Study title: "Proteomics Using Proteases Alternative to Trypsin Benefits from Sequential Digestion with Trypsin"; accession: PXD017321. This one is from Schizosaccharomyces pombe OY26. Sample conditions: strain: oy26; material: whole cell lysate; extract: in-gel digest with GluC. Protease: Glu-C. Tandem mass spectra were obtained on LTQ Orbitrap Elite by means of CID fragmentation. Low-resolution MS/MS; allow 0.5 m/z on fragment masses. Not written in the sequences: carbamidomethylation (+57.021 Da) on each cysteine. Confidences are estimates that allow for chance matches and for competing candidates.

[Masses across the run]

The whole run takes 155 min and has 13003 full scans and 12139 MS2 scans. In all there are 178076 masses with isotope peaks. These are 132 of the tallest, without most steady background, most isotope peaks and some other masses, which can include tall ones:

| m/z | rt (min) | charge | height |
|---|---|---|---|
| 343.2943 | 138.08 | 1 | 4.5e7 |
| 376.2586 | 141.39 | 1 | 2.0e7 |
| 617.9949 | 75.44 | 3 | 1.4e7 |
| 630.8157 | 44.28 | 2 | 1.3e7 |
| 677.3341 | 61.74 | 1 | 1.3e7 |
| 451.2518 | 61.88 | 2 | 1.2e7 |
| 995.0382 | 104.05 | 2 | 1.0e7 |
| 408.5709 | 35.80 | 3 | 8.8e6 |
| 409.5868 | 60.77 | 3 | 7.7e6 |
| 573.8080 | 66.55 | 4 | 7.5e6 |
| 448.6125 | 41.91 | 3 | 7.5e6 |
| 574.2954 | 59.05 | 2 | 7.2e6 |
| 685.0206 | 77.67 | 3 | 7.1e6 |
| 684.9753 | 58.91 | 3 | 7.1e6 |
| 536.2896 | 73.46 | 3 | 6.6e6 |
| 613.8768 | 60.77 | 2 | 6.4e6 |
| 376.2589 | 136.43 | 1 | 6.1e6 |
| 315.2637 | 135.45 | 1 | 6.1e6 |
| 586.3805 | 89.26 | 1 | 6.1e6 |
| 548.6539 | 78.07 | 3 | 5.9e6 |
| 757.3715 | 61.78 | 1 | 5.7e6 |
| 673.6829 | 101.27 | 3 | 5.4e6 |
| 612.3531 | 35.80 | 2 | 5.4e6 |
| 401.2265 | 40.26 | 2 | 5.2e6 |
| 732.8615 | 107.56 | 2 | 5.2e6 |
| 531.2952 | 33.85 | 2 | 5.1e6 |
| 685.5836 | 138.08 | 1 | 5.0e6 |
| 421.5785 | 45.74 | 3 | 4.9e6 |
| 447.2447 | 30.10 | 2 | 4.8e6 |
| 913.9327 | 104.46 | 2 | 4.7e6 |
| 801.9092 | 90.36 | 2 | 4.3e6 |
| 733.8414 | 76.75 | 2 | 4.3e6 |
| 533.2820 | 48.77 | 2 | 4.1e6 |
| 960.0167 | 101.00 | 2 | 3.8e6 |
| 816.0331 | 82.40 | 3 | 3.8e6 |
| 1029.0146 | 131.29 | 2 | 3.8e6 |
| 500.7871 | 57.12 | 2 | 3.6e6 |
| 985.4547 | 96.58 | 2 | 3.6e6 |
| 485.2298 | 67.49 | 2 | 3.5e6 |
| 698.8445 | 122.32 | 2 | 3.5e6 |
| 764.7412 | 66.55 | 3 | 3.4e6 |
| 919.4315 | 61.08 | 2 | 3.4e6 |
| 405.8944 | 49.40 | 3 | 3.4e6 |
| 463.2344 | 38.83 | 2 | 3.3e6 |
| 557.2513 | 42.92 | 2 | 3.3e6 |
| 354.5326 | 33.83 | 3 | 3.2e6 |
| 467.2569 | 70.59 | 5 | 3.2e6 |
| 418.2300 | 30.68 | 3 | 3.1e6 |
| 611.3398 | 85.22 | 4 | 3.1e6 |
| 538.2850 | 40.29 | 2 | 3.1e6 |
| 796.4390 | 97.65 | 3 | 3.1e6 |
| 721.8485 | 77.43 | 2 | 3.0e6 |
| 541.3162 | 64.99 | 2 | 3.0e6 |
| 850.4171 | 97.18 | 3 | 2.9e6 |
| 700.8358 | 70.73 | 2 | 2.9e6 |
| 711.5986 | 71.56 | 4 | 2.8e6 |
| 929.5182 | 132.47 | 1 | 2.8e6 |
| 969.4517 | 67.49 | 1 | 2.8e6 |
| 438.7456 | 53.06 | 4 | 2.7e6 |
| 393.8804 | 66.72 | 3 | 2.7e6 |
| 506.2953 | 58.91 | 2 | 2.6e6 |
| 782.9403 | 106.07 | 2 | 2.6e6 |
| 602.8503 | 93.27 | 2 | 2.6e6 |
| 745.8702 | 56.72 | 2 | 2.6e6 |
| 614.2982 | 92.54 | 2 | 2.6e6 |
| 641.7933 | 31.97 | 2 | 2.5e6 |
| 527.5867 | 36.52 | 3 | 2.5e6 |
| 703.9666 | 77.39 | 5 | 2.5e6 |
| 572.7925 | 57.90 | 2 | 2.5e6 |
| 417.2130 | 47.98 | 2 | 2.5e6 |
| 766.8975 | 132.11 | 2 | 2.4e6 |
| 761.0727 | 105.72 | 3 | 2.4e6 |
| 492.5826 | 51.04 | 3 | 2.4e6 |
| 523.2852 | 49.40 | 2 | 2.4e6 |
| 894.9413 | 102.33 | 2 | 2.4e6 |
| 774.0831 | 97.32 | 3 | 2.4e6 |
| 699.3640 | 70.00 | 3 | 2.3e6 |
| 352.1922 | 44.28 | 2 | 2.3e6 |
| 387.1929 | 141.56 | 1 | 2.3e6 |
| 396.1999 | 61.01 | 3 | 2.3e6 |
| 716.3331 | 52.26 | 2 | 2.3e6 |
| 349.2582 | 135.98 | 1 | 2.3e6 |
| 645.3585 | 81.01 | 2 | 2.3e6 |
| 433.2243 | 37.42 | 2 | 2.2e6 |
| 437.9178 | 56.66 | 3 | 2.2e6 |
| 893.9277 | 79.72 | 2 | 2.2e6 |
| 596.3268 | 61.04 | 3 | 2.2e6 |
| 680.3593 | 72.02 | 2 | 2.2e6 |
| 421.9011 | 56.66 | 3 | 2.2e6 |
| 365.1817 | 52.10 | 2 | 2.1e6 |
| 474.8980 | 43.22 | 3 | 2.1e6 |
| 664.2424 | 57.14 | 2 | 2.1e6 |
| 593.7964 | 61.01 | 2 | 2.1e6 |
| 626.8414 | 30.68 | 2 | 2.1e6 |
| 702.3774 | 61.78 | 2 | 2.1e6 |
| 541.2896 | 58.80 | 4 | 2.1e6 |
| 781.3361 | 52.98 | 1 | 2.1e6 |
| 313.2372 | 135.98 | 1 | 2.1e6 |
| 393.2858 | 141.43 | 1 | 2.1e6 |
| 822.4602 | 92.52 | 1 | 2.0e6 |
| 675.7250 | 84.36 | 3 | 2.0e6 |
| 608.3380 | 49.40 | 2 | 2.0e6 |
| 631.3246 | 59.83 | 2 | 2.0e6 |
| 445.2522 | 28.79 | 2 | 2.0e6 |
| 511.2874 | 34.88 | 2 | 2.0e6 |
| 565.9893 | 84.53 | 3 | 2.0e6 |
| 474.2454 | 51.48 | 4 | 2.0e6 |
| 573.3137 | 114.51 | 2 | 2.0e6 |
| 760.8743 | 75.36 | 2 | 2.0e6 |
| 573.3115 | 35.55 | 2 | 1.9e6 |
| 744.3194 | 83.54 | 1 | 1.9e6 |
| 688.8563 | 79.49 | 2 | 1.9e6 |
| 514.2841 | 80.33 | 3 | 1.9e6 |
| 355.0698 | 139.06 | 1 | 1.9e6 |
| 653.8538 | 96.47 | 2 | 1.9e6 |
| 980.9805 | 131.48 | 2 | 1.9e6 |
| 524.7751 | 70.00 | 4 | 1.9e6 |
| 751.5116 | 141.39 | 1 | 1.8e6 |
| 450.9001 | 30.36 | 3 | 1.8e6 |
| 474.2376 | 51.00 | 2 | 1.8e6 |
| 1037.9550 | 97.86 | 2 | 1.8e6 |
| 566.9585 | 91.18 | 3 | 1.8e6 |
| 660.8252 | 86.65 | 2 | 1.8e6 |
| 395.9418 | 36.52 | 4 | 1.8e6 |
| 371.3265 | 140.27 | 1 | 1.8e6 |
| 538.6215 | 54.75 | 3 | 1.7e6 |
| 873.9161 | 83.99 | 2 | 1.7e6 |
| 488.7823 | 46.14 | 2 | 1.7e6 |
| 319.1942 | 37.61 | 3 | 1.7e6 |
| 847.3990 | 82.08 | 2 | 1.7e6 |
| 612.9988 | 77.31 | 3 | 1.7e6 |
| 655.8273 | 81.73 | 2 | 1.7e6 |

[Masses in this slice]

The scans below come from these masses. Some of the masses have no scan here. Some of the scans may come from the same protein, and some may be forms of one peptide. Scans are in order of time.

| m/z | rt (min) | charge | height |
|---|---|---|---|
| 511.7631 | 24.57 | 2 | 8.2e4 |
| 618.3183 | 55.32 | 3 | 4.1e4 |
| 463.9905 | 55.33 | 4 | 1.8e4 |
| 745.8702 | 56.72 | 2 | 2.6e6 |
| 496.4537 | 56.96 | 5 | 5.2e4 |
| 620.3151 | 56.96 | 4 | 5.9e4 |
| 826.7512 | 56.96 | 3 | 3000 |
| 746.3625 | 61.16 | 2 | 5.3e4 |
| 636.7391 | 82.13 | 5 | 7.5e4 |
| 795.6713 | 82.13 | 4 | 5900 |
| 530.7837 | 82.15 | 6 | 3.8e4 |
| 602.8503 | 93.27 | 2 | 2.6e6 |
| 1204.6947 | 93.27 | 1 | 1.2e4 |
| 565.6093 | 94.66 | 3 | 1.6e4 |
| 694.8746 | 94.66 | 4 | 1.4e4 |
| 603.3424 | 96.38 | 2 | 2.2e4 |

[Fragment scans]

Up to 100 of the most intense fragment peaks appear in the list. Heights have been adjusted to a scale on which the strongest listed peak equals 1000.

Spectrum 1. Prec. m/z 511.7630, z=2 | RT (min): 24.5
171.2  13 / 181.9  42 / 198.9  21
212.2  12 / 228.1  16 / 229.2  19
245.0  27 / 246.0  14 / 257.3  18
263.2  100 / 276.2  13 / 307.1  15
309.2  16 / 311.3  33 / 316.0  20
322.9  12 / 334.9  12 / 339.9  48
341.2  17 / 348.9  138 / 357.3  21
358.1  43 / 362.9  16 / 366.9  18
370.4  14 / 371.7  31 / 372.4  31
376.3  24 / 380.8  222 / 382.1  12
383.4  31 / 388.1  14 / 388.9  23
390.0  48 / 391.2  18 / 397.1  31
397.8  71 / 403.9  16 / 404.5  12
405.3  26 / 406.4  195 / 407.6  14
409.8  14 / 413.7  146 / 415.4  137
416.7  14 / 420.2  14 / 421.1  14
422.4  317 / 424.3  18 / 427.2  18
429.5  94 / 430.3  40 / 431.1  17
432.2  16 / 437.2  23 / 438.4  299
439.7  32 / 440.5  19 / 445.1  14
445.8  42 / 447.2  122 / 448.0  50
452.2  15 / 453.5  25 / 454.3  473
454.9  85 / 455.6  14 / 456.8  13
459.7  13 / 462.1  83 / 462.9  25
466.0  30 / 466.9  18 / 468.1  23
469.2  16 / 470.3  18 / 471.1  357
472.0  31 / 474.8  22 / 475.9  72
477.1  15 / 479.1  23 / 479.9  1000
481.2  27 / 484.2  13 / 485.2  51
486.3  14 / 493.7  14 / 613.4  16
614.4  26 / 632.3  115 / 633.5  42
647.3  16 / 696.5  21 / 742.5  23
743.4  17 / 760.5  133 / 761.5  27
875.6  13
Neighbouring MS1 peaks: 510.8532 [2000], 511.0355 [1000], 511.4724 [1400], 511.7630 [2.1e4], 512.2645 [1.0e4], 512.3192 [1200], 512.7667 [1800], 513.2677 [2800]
Best hit: DM(+15.99)KKKIDE
How sure: 0.80
Alternative assignments: nothing close
Source protein: Iron-sulfur cluster biogenesis chaperone, mitochondrial (ssc1, P22774), if the peptide is right
Fragment annotation:
- y2 or b2, 263.2
- y3-H2O, 358.1
- y6++ or b6++, 380.8
- b7++, 438.4
- y7++, 454.3
- y5-H2O, 614.4
- y5, 632.3
- y5 isotope, 633.5
- y6 or b6, 760.5

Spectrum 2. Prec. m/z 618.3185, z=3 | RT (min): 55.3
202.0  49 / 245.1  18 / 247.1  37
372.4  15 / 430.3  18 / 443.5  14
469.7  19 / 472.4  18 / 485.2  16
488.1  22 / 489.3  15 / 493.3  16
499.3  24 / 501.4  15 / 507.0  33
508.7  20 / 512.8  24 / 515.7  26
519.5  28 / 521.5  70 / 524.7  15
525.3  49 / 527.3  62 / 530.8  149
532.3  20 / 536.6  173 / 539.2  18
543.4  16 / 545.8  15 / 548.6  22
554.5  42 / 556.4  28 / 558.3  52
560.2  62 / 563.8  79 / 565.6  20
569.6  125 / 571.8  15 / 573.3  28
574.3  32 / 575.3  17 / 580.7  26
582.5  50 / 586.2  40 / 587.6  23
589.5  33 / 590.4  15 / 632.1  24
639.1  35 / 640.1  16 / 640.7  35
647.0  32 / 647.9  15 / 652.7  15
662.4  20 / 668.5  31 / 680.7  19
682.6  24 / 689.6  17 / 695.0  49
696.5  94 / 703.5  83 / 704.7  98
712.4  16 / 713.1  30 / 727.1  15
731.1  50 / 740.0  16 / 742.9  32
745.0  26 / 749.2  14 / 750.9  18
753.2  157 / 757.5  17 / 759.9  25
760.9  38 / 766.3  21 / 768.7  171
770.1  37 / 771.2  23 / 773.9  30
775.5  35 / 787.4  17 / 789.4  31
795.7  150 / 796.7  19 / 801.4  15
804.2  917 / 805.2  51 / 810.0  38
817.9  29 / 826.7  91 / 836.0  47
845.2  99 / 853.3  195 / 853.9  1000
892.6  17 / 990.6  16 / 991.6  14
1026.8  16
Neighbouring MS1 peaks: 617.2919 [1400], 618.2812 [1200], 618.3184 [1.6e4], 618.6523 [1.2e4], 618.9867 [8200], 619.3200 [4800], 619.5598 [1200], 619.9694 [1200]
Best hit: SNLDIHKDKLDQQAVE
How sure: 0.99
Alternative assignments: nothing close
Source protein: Iron-sulfur cluster biogenesis chaperone, mitochondrial (ssc1, P22774)
Fragment annotation:
- b2, 202.0
- y2, 247.1
- b5-H2O, 525.3
- b14+++, 536.6
- b15+++, 569.6
- y12-H2O++, 703.5
- b12++, 704.7
- b13++, 768.7
- y13++, 770.1
- b14++, 804.2
- y14++, 826.7
- b15++, 853.9

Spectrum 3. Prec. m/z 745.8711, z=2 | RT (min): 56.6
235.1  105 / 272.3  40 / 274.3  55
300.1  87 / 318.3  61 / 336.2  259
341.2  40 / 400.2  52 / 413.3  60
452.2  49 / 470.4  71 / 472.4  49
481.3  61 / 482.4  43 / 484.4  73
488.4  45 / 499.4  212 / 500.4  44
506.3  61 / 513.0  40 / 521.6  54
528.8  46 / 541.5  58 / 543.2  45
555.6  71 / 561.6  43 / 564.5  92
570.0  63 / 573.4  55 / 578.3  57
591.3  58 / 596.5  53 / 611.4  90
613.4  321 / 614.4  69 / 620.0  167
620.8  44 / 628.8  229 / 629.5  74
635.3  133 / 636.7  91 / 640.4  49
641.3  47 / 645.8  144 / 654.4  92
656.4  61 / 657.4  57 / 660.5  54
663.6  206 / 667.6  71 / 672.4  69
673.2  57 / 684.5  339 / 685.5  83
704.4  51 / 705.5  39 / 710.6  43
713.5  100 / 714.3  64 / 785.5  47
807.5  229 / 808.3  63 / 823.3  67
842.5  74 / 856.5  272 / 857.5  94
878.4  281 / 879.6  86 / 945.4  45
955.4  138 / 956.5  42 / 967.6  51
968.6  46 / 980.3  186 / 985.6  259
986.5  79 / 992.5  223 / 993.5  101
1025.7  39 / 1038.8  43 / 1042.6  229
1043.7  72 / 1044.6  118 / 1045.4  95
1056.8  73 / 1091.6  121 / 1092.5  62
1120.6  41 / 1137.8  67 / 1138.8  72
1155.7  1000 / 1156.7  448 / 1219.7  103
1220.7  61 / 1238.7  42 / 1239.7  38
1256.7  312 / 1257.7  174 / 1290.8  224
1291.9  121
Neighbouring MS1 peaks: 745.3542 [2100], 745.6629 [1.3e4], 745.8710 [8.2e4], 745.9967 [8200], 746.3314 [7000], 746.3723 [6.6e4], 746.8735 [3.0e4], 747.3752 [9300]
Best hit: TVAKVNAGDEGITSE
How sure: 0.99
Alternative assignments: nothing close
Source protein: Iron-sulfur cluster biogenesis chaperone, mitochondrial (ssc1, P22774)
Fragment annotation:
- y2, 235.1
- b3, 272.3
- y3-H2O, 318.3
- y3, 336.2
- b4, 400.2
- b5-H2O, 481.3
- b5, 499.4
- b5 isotope, 500.4
- y5, 506.3
- b6-NH3, 596.5
- b6, 613.4
- b6 isotope, 614.4
- b13++, 628.8
- y6, 635.3
- b7, 684.5
- b7 isotope, 685.5
- a8, 713.5
- y8, 807.5
- y8 isotope, 808.3
- b9, 856.5
- b9 isotope, 857.5
- y9, 878.4
- y9 isotope, 879.6
- b10-H2O, 967.6
- b10, 985.6
- b10 isotope, 986.5
- y10, 992.5
- y10 isotope, 993.5
- b11, 1042.6
- b11 isotope, 1043.7
- y11, 1091.6
- y11 isotope, 1092.5
- b12, 1155.7
- b12 isotope, 1156.7
- y12, 1219.7
- y12 isotope, 1220.7
- b13-H2O, 1238.7
- b13, 1256.7
- b13 isotope, 1257.7
- y13, 1290.8
- y13 isotope, 1291.9

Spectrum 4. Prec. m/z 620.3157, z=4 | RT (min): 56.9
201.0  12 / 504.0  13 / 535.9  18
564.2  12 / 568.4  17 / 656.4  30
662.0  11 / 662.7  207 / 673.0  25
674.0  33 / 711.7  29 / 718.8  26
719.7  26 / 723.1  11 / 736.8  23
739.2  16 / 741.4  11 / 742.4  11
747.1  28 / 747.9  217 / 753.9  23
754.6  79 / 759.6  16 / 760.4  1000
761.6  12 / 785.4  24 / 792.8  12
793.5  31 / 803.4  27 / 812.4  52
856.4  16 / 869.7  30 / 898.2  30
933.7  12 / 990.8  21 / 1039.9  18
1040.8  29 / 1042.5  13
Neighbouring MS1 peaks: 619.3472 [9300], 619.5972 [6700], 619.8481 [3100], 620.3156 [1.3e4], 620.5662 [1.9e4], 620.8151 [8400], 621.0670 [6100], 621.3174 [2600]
Best hit: TVAKVNAGDEGITSEDMKKKIDE
How sure: 0.99
Alternative assignments: nothing close
Source protein: Iron-sulfur cluster biogenesis chaperone, mitochondrial (ssc1, P22774)
Fragment annotation:
- a7, 656.4
- y11++, 662.7
- y12++, 718.8
- y6, 760.4
- y6 isotope, 761.6
- b16-H2O++, 785.4
- y15++, 869.7
- y16++, 898.2
- y18++, 990.8
- b11, 1042.5

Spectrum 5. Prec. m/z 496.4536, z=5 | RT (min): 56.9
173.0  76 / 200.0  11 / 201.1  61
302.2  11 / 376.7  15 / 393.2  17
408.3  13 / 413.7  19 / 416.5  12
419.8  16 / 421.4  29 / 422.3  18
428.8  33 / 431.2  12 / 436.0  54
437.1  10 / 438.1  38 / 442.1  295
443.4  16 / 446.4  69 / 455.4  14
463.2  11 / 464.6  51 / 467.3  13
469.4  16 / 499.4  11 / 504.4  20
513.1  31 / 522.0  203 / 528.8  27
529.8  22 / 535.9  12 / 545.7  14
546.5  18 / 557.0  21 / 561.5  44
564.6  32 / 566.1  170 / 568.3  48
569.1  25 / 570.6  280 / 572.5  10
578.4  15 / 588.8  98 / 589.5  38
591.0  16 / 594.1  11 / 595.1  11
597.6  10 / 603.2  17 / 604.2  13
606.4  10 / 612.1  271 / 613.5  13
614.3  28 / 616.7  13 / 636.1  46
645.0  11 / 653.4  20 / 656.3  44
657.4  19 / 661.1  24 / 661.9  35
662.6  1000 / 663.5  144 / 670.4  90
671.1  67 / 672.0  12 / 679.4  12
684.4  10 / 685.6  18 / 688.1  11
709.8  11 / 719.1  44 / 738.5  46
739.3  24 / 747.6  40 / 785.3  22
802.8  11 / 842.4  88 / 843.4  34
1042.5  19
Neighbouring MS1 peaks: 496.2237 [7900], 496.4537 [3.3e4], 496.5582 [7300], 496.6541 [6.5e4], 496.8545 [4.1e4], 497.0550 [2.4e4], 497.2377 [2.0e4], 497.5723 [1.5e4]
Best hit: TVAKVNAGDEGITSEDMKKKIDE
How sure: 0.99
Alternative assignments: nothing close
Source protein: Iron-sulfur cluster biogenesis chaperone, mitochondrial (ssc1, P22774)
Fragment annotation:
- a2, 173.0
- b2, 201.1
- b9++, 428.8
- y11+++, 442.1
- y7++, 446.4
- y4, 504.4
- b11++, 522.0
- y9++, 568.3
- y10++, 612.1
- y5-H2O, 614.3
- y11++, 662.6
- y12++, 719.1
- y13++, 747.6

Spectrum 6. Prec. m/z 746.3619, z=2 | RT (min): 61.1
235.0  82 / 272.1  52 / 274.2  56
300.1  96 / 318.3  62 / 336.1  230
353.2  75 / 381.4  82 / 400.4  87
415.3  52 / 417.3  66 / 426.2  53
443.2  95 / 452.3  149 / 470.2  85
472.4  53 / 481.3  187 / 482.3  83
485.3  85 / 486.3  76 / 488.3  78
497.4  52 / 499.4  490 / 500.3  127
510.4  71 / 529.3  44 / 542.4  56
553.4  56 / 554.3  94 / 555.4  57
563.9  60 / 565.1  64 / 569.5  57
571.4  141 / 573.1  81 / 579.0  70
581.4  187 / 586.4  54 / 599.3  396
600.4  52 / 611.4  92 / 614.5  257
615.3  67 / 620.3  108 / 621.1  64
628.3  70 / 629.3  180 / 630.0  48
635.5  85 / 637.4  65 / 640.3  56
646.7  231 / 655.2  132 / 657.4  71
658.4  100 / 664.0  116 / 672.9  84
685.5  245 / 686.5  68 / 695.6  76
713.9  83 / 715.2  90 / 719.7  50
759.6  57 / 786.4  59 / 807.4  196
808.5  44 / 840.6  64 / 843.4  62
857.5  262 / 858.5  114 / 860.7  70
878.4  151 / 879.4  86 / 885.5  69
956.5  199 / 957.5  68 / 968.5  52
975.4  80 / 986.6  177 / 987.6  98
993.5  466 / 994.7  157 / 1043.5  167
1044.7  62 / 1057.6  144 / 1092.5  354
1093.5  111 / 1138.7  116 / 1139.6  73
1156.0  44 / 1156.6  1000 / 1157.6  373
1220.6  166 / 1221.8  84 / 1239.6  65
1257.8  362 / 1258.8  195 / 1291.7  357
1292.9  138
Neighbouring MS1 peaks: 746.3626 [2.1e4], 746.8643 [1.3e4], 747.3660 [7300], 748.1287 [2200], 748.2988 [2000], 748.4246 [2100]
Against scan 3, this peptide measures about 0.98 Da heavier. Recurring here: that scan's b3, b4, b5, y2, y3, y8 and y9.
Best hit: TVAKVN(+0.98)AGDEGITSE
How sure: 0.99
Alternative assignments: nothing close
Source protein: Iron-sulfur cluster biogenesis chaperone, mitochondrial (ssc1, P22774)
Fragment annotation:
- y2, 235.0
- b3, 272.1
- y3-H2O, 318.3
- y3, 336.1
- b4, 400.4
- b5-H2O, 481.3
- y5-H2O, 488.3
- b5, 499.4
- b5 isotope, 500.3
- a6, 586.4
- b6, 614.5
- b6 isotope, 615.3
- b14++, 672.9
- b7, 685.5
- b7 isotope, 686.5
- y8, 807.4
- y8 isotope, 808.5
- b9, 857.5
- b9 isotope, 858.5
- y9, 878.4
- y9 isotope, 879.4
- b10-H2O, 968.5
- y10-H2O, 975.4
- b10, 986.6
- b10 isotope, 987.6
- y10, 993.5
- y10 isotope, 994.7
- b11, 1043.5
- b11 isotope, 1044.7
- y11, 1092.5
- y11 isotope, 1093.5
- b12-H2O, 1138.7
- b12, 1156.6
- b12 isotope, 1157.6
- y12, 1220.6
- y12 isotope, 1221.8
- b13-H2O, 1239.6
- b13, 1257.8
- b13 isotope, 1258.8
- y13, 1291.7
- y13 isotope, 1292.9

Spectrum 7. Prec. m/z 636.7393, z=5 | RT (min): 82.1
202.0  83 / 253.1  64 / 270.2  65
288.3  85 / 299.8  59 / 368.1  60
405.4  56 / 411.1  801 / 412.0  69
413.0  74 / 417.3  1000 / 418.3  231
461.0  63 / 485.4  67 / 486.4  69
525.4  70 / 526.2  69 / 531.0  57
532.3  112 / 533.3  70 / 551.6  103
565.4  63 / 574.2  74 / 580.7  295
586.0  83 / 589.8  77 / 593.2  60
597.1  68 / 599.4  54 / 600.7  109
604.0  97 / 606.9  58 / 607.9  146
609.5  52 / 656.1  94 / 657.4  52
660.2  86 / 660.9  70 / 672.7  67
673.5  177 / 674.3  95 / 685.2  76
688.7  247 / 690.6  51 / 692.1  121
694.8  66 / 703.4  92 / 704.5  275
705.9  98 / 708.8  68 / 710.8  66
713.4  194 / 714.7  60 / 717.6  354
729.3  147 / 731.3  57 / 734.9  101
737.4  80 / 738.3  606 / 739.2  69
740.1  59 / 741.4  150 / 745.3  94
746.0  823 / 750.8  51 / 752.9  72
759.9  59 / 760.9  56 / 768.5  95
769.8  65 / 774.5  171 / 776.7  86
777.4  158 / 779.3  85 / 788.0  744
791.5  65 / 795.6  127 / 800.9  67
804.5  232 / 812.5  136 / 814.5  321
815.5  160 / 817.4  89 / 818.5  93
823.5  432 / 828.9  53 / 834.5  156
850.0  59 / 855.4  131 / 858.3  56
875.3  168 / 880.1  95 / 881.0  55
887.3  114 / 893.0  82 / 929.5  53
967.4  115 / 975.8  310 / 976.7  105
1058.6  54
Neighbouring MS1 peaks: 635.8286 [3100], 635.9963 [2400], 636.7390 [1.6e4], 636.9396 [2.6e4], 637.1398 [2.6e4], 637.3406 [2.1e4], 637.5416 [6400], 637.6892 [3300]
Best hit: SNLDIHKDKLDQQAVEDLRSKITDLRE
How sure: 0.99
Alternative assignments: nothing close
Source protein: Iron-sulfur cluster biogenesis chaperone, mitochondrial (ssc1, P22774)
Fragment annotation:
- b2, 202.0
- y3, 417.3
- y3 isotope, 418.3
- y4, 532.3
- y11++, 673.5
- y6-NH3, 729.3
- y12++, 738.3
- b13++, 768.5
- y22+++, 880.1
- y15++, 887.3
- b17++, 975.8

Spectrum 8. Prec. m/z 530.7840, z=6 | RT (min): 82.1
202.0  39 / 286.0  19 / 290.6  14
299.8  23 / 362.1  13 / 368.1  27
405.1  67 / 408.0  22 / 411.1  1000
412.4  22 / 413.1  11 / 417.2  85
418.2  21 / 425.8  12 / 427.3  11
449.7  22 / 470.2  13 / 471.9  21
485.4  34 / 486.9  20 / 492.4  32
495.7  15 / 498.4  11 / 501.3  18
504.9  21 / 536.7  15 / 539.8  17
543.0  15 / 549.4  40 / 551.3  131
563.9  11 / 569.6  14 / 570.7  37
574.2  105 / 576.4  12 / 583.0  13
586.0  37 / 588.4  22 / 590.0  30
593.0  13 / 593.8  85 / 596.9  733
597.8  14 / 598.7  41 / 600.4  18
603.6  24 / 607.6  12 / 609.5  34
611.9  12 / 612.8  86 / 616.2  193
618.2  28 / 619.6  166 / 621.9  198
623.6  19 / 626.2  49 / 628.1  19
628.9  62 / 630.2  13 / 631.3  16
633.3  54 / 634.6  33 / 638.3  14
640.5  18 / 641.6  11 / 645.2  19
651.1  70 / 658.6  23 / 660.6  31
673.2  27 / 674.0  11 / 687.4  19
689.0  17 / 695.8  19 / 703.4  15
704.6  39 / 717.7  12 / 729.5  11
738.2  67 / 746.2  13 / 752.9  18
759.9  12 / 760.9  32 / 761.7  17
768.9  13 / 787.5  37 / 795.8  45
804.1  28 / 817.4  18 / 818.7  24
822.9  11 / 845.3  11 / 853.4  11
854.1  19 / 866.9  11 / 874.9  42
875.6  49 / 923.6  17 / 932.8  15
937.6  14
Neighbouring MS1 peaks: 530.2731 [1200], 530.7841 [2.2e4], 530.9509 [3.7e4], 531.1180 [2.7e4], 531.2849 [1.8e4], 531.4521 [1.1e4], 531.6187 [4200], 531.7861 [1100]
Best hit: SNLDIHKDKLDQQAVEDLRSKITDLRE
How sure: 0.99
Alternative assignments: nothing close
Source protein: Iron-sulfur cluster biogenesis chaperone, mitochondrial (ssc1, P22774)
Fragment annotation:
- b2, 202.0
- y3, 417.2
- y3 isotope, 418.2
- y5-NH3 or y10++, 616.2
- y5, 633.3
- y13++, 787.5
- b14++, 804.1

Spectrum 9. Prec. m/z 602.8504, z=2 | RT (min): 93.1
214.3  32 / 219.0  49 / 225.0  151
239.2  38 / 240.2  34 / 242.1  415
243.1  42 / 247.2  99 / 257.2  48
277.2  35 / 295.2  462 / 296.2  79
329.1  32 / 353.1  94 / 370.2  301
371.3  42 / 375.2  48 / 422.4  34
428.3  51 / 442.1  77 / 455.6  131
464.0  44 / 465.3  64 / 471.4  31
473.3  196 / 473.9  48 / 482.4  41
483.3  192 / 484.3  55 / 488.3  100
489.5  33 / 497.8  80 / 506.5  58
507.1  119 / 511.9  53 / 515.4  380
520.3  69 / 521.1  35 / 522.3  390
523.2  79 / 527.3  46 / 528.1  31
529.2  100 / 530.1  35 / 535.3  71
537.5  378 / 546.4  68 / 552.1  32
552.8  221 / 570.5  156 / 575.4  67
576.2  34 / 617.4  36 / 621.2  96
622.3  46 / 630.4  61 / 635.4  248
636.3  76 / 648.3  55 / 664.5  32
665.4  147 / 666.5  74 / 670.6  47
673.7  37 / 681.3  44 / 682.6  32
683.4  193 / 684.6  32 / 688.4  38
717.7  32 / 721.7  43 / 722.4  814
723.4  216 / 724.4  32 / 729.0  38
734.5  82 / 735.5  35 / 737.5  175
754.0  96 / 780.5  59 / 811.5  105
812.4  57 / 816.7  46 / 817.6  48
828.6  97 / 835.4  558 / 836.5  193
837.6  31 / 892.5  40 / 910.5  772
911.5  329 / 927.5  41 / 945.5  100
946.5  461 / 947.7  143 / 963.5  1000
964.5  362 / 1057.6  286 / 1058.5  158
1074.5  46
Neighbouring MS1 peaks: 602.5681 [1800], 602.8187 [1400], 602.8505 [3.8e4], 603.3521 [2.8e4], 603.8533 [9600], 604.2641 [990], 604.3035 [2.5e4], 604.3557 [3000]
Best hit: IQQLSLKVFE
How sure: 0.99
Alternative assignments: nothing close
Source protein: Iron-sulfur cluster biogenesis chaperone, mitochondrial (ssc1, P22774)
Fragment annotation:
- b2-NH3, 225.0
- b2, 242.1
- y2, 295.2
- b3-NH3, 353.1
- b3, 370.2
- b3 isotope, 371.3
- b4-H2O, 465.3
- y8-H2O++, 473.3
- b4, 483.3
- b4 isotope, 484.3
- y4, 522.3
- y4 isotope, 523.2
- y5-H2O, 617.4
- y5, 635.4
- y5 isotope, 636.3
- b6-H2O, 665.4
- b6-H2O isotope, 666.5
- b6, 683.4
- b6 isotope, 684.6
- y6, 722.4
- y6 isotope, 723.4
- b7, 811.5
- b7 isotope, 812.4
- y7, 835.4
- y7 isotope, 836.5
- b8-H2O, 892.5
- b8, 910.5
- b8 isotope, 911.5
- y8-H2O, 945.5
- y8-NH3, 946.5
- y8-NH3 isotope, 947.7
- y8, 963.5
- y8 isotope, 964.5
- b9, 1057.6
- b9 isotope, 1058.5

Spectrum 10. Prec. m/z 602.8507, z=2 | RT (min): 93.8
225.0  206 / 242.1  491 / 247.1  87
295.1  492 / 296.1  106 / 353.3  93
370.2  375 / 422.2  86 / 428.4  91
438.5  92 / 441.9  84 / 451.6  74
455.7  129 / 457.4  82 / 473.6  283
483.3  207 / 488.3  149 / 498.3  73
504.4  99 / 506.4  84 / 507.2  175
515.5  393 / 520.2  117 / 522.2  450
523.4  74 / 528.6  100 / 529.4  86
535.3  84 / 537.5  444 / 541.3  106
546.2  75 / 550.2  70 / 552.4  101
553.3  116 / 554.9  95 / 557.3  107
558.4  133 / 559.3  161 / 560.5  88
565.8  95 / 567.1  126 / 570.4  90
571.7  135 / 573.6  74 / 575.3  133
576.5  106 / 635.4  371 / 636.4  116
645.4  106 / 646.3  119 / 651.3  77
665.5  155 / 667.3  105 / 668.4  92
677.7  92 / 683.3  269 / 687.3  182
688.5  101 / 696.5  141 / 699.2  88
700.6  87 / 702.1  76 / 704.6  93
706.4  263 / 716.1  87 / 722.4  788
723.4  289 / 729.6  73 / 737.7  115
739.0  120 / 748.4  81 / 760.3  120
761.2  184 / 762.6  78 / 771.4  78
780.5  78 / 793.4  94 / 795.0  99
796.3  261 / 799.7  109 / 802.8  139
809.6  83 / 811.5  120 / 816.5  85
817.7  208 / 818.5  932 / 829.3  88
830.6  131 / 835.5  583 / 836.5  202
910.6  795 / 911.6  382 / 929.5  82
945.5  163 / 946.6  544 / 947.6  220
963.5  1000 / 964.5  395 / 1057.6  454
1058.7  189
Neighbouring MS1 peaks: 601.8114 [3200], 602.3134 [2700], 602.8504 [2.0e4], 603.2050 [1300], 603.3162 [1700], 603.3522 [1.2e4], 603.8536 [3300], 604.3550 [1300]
The same precursor as scan 9. Shared peaks include scan 9's b8, b9, y2, y4, y5, y6, y7 and y8.
Best hit: IQQLSLKVFE
How sure: 0.99
Alternative assignments: nothing close
Source protein: Iron-sulfur cluster biogenesis chaperone, mitochondrial (ssc1, P22774)
Fragment annotation:
- b2, 242.1
- y2, 295.1
- b3, 370.2
- b4, 483.3
- y4, 522.2
- y4 isotope, 523.4
- y9++, 546.2
- b5-NH3, 553.3
- b5, 570.4
- y5, 635.4
- y5 isotope, 636.4
- b6, 683.3
- y6, 722.4
- y6 isotope, 723.4
- b7-H2O, 793.4
- b7, 811.5
- y7, 835.5
- y7 isotope, 836.5
- b8, 910.6
- b8 isotope, 911.6
- y8-H2O, 945.5
- y8, 963.5
- y8 isotope, 964.5
- b9, 1057.6
- b9 isotope, 1058.7

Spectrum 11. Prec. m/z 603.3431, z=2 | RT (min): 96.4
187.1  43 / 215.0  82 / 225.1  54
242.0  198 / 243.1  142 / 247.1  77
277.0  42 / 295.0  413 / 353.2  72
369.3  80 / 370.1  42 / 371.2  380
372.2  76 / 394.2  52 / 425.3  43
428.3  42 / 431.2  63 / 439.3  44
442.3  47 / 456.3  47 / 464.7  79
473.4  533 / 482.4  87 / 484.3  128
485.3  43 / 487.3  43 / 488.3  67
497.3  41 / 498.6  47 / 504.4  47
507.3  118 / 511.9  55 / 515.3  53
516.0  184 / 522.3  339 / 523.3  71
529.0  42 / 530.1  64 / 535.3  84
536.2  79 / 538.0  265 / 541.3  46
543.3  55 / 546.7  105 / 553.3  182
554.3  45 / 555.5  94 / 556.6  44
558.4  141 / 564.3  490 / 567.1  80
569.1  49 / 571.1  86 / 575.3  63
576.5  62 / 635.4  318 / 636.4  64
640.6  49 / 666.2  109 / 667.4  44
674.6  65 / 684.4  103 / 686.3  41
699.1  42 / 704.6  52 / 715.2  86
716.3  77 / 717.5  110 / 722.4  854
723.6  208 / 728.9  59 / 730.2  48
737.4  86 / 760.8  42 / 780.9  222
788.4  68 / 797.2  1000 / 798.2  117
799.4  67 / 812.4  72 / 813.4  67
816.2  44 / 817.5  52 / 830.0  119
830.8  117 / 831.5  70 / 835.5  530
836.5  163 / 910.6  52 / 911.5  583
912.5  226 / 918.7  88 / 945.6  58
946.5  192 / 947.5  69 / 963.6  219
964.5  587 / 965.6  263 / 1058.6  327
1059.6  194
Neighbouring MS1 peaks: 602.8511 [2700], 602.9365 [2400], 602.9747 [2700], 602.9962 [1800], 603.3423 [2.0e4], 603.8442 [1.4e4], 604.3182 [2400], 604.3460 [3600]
Relative to scan 10, the neutral mass is about 0.98 Da heavier. The peaks in common include scan 10's b2, y2, y4, y5, y6 and y7.
Best hit: IQQ(+0.98)LSLKVFE
How sure: 0.55
Alternative assignments: IQ(+0.98)QLSLKVFE, 0.40
The doubt is over which residue is modified.
Source protein: Iron-sulfur cluster biogenesis chaperone, mitochondrial (ssc1, P22774)
Fragment annotation (best match):
- b2-NH3, 225.1
- b2, 242.0
- y2, 295.0
- b3, 371.2
- b3 isotope, 372.2
- y3, 394.2
- a4, 456.3
- b4, 484.3
- b4 isotope, 485.3
- y4, 522.3
- y4 isotope, 523.3
- a5, 543.3
- b5-H2O, 553.3
- y5, 635.4
- y5 isotope, 636.4
- b6, 684.4
- y6, 722.4
- y6 isotope, 723.6
- b7, 812.4
- y7-H2O, 817.5
- y7, 835.5
- y7 isotope, 836.5
- b8, 911.5
- b8 isotope, 912.5
- y8-H2O, 946.5
- y8, 964.5
- y8 isotope, 965.6
- b9, 1058.6
- b9 isotope, 1059.6

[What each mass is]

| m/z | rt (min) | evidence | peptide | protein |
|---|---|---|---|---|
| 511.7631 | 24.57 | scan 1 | DM(+15.99)KKKIDE (uncertain) | ssc1, if the peptide is right |
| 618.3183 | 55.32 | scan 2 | SNLDIHKDKLDQQAVE | ssc1 |
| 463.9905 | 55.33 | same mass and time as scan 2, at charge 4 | SNLDIHKDKLDQQAVE | ssc1 |
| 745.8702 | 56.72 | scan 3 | TVAKVNAGDEGITSE | ssc1 |
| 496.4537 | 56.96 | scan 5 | TVAKVNAGDEGITSEDMKKKIDE | ssc1 |
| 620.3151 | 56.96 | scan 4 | TVAKVNAGDEGITSEDMKKKIDE | ssc1 |
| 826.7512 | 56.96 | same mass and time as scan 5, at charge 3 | TVAKVNAGDEGITSEDMKKKIDE | ssc1 |
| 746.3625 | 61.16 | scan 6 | TVAKVN(+0.98)AGDEGITSE | ssc1 |
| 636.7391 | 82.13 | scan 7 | SNLDIHKDKLDQQAVEDLRSKITDLRE | ssc1 |
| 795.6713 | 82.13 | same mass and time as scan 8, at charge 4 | SNLDIHKDKLDQQAVEDLRSKITDLRE | ssc1 |
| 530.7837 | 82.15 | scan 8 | SNLDIHKDKLDQQAVEDLRSKITDLRE | ssc1 |
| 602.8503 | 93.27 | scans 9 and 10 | IQQLSLKVFE | ssc1 |
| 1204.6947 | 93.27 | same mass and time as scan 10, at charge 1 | IQQLSLKVFE | ssc1 |
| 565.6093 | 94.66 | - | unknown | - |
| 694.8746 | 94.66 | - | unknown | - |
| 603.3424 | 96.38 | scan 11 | IQQ(+0.98)LSLKVFE (site uncertain) | ssc1 |

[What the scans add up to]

- Scans 2, 3, 4, 5, 6, 7, 8, 9, 10 and 11: 5 peptides of Iron-sulfur cluster biogenesis chaperone, mitochondrial (ssc1, P22774). These scans cover residues 591-650 of its 674 residues. Scan 1 may belong here too.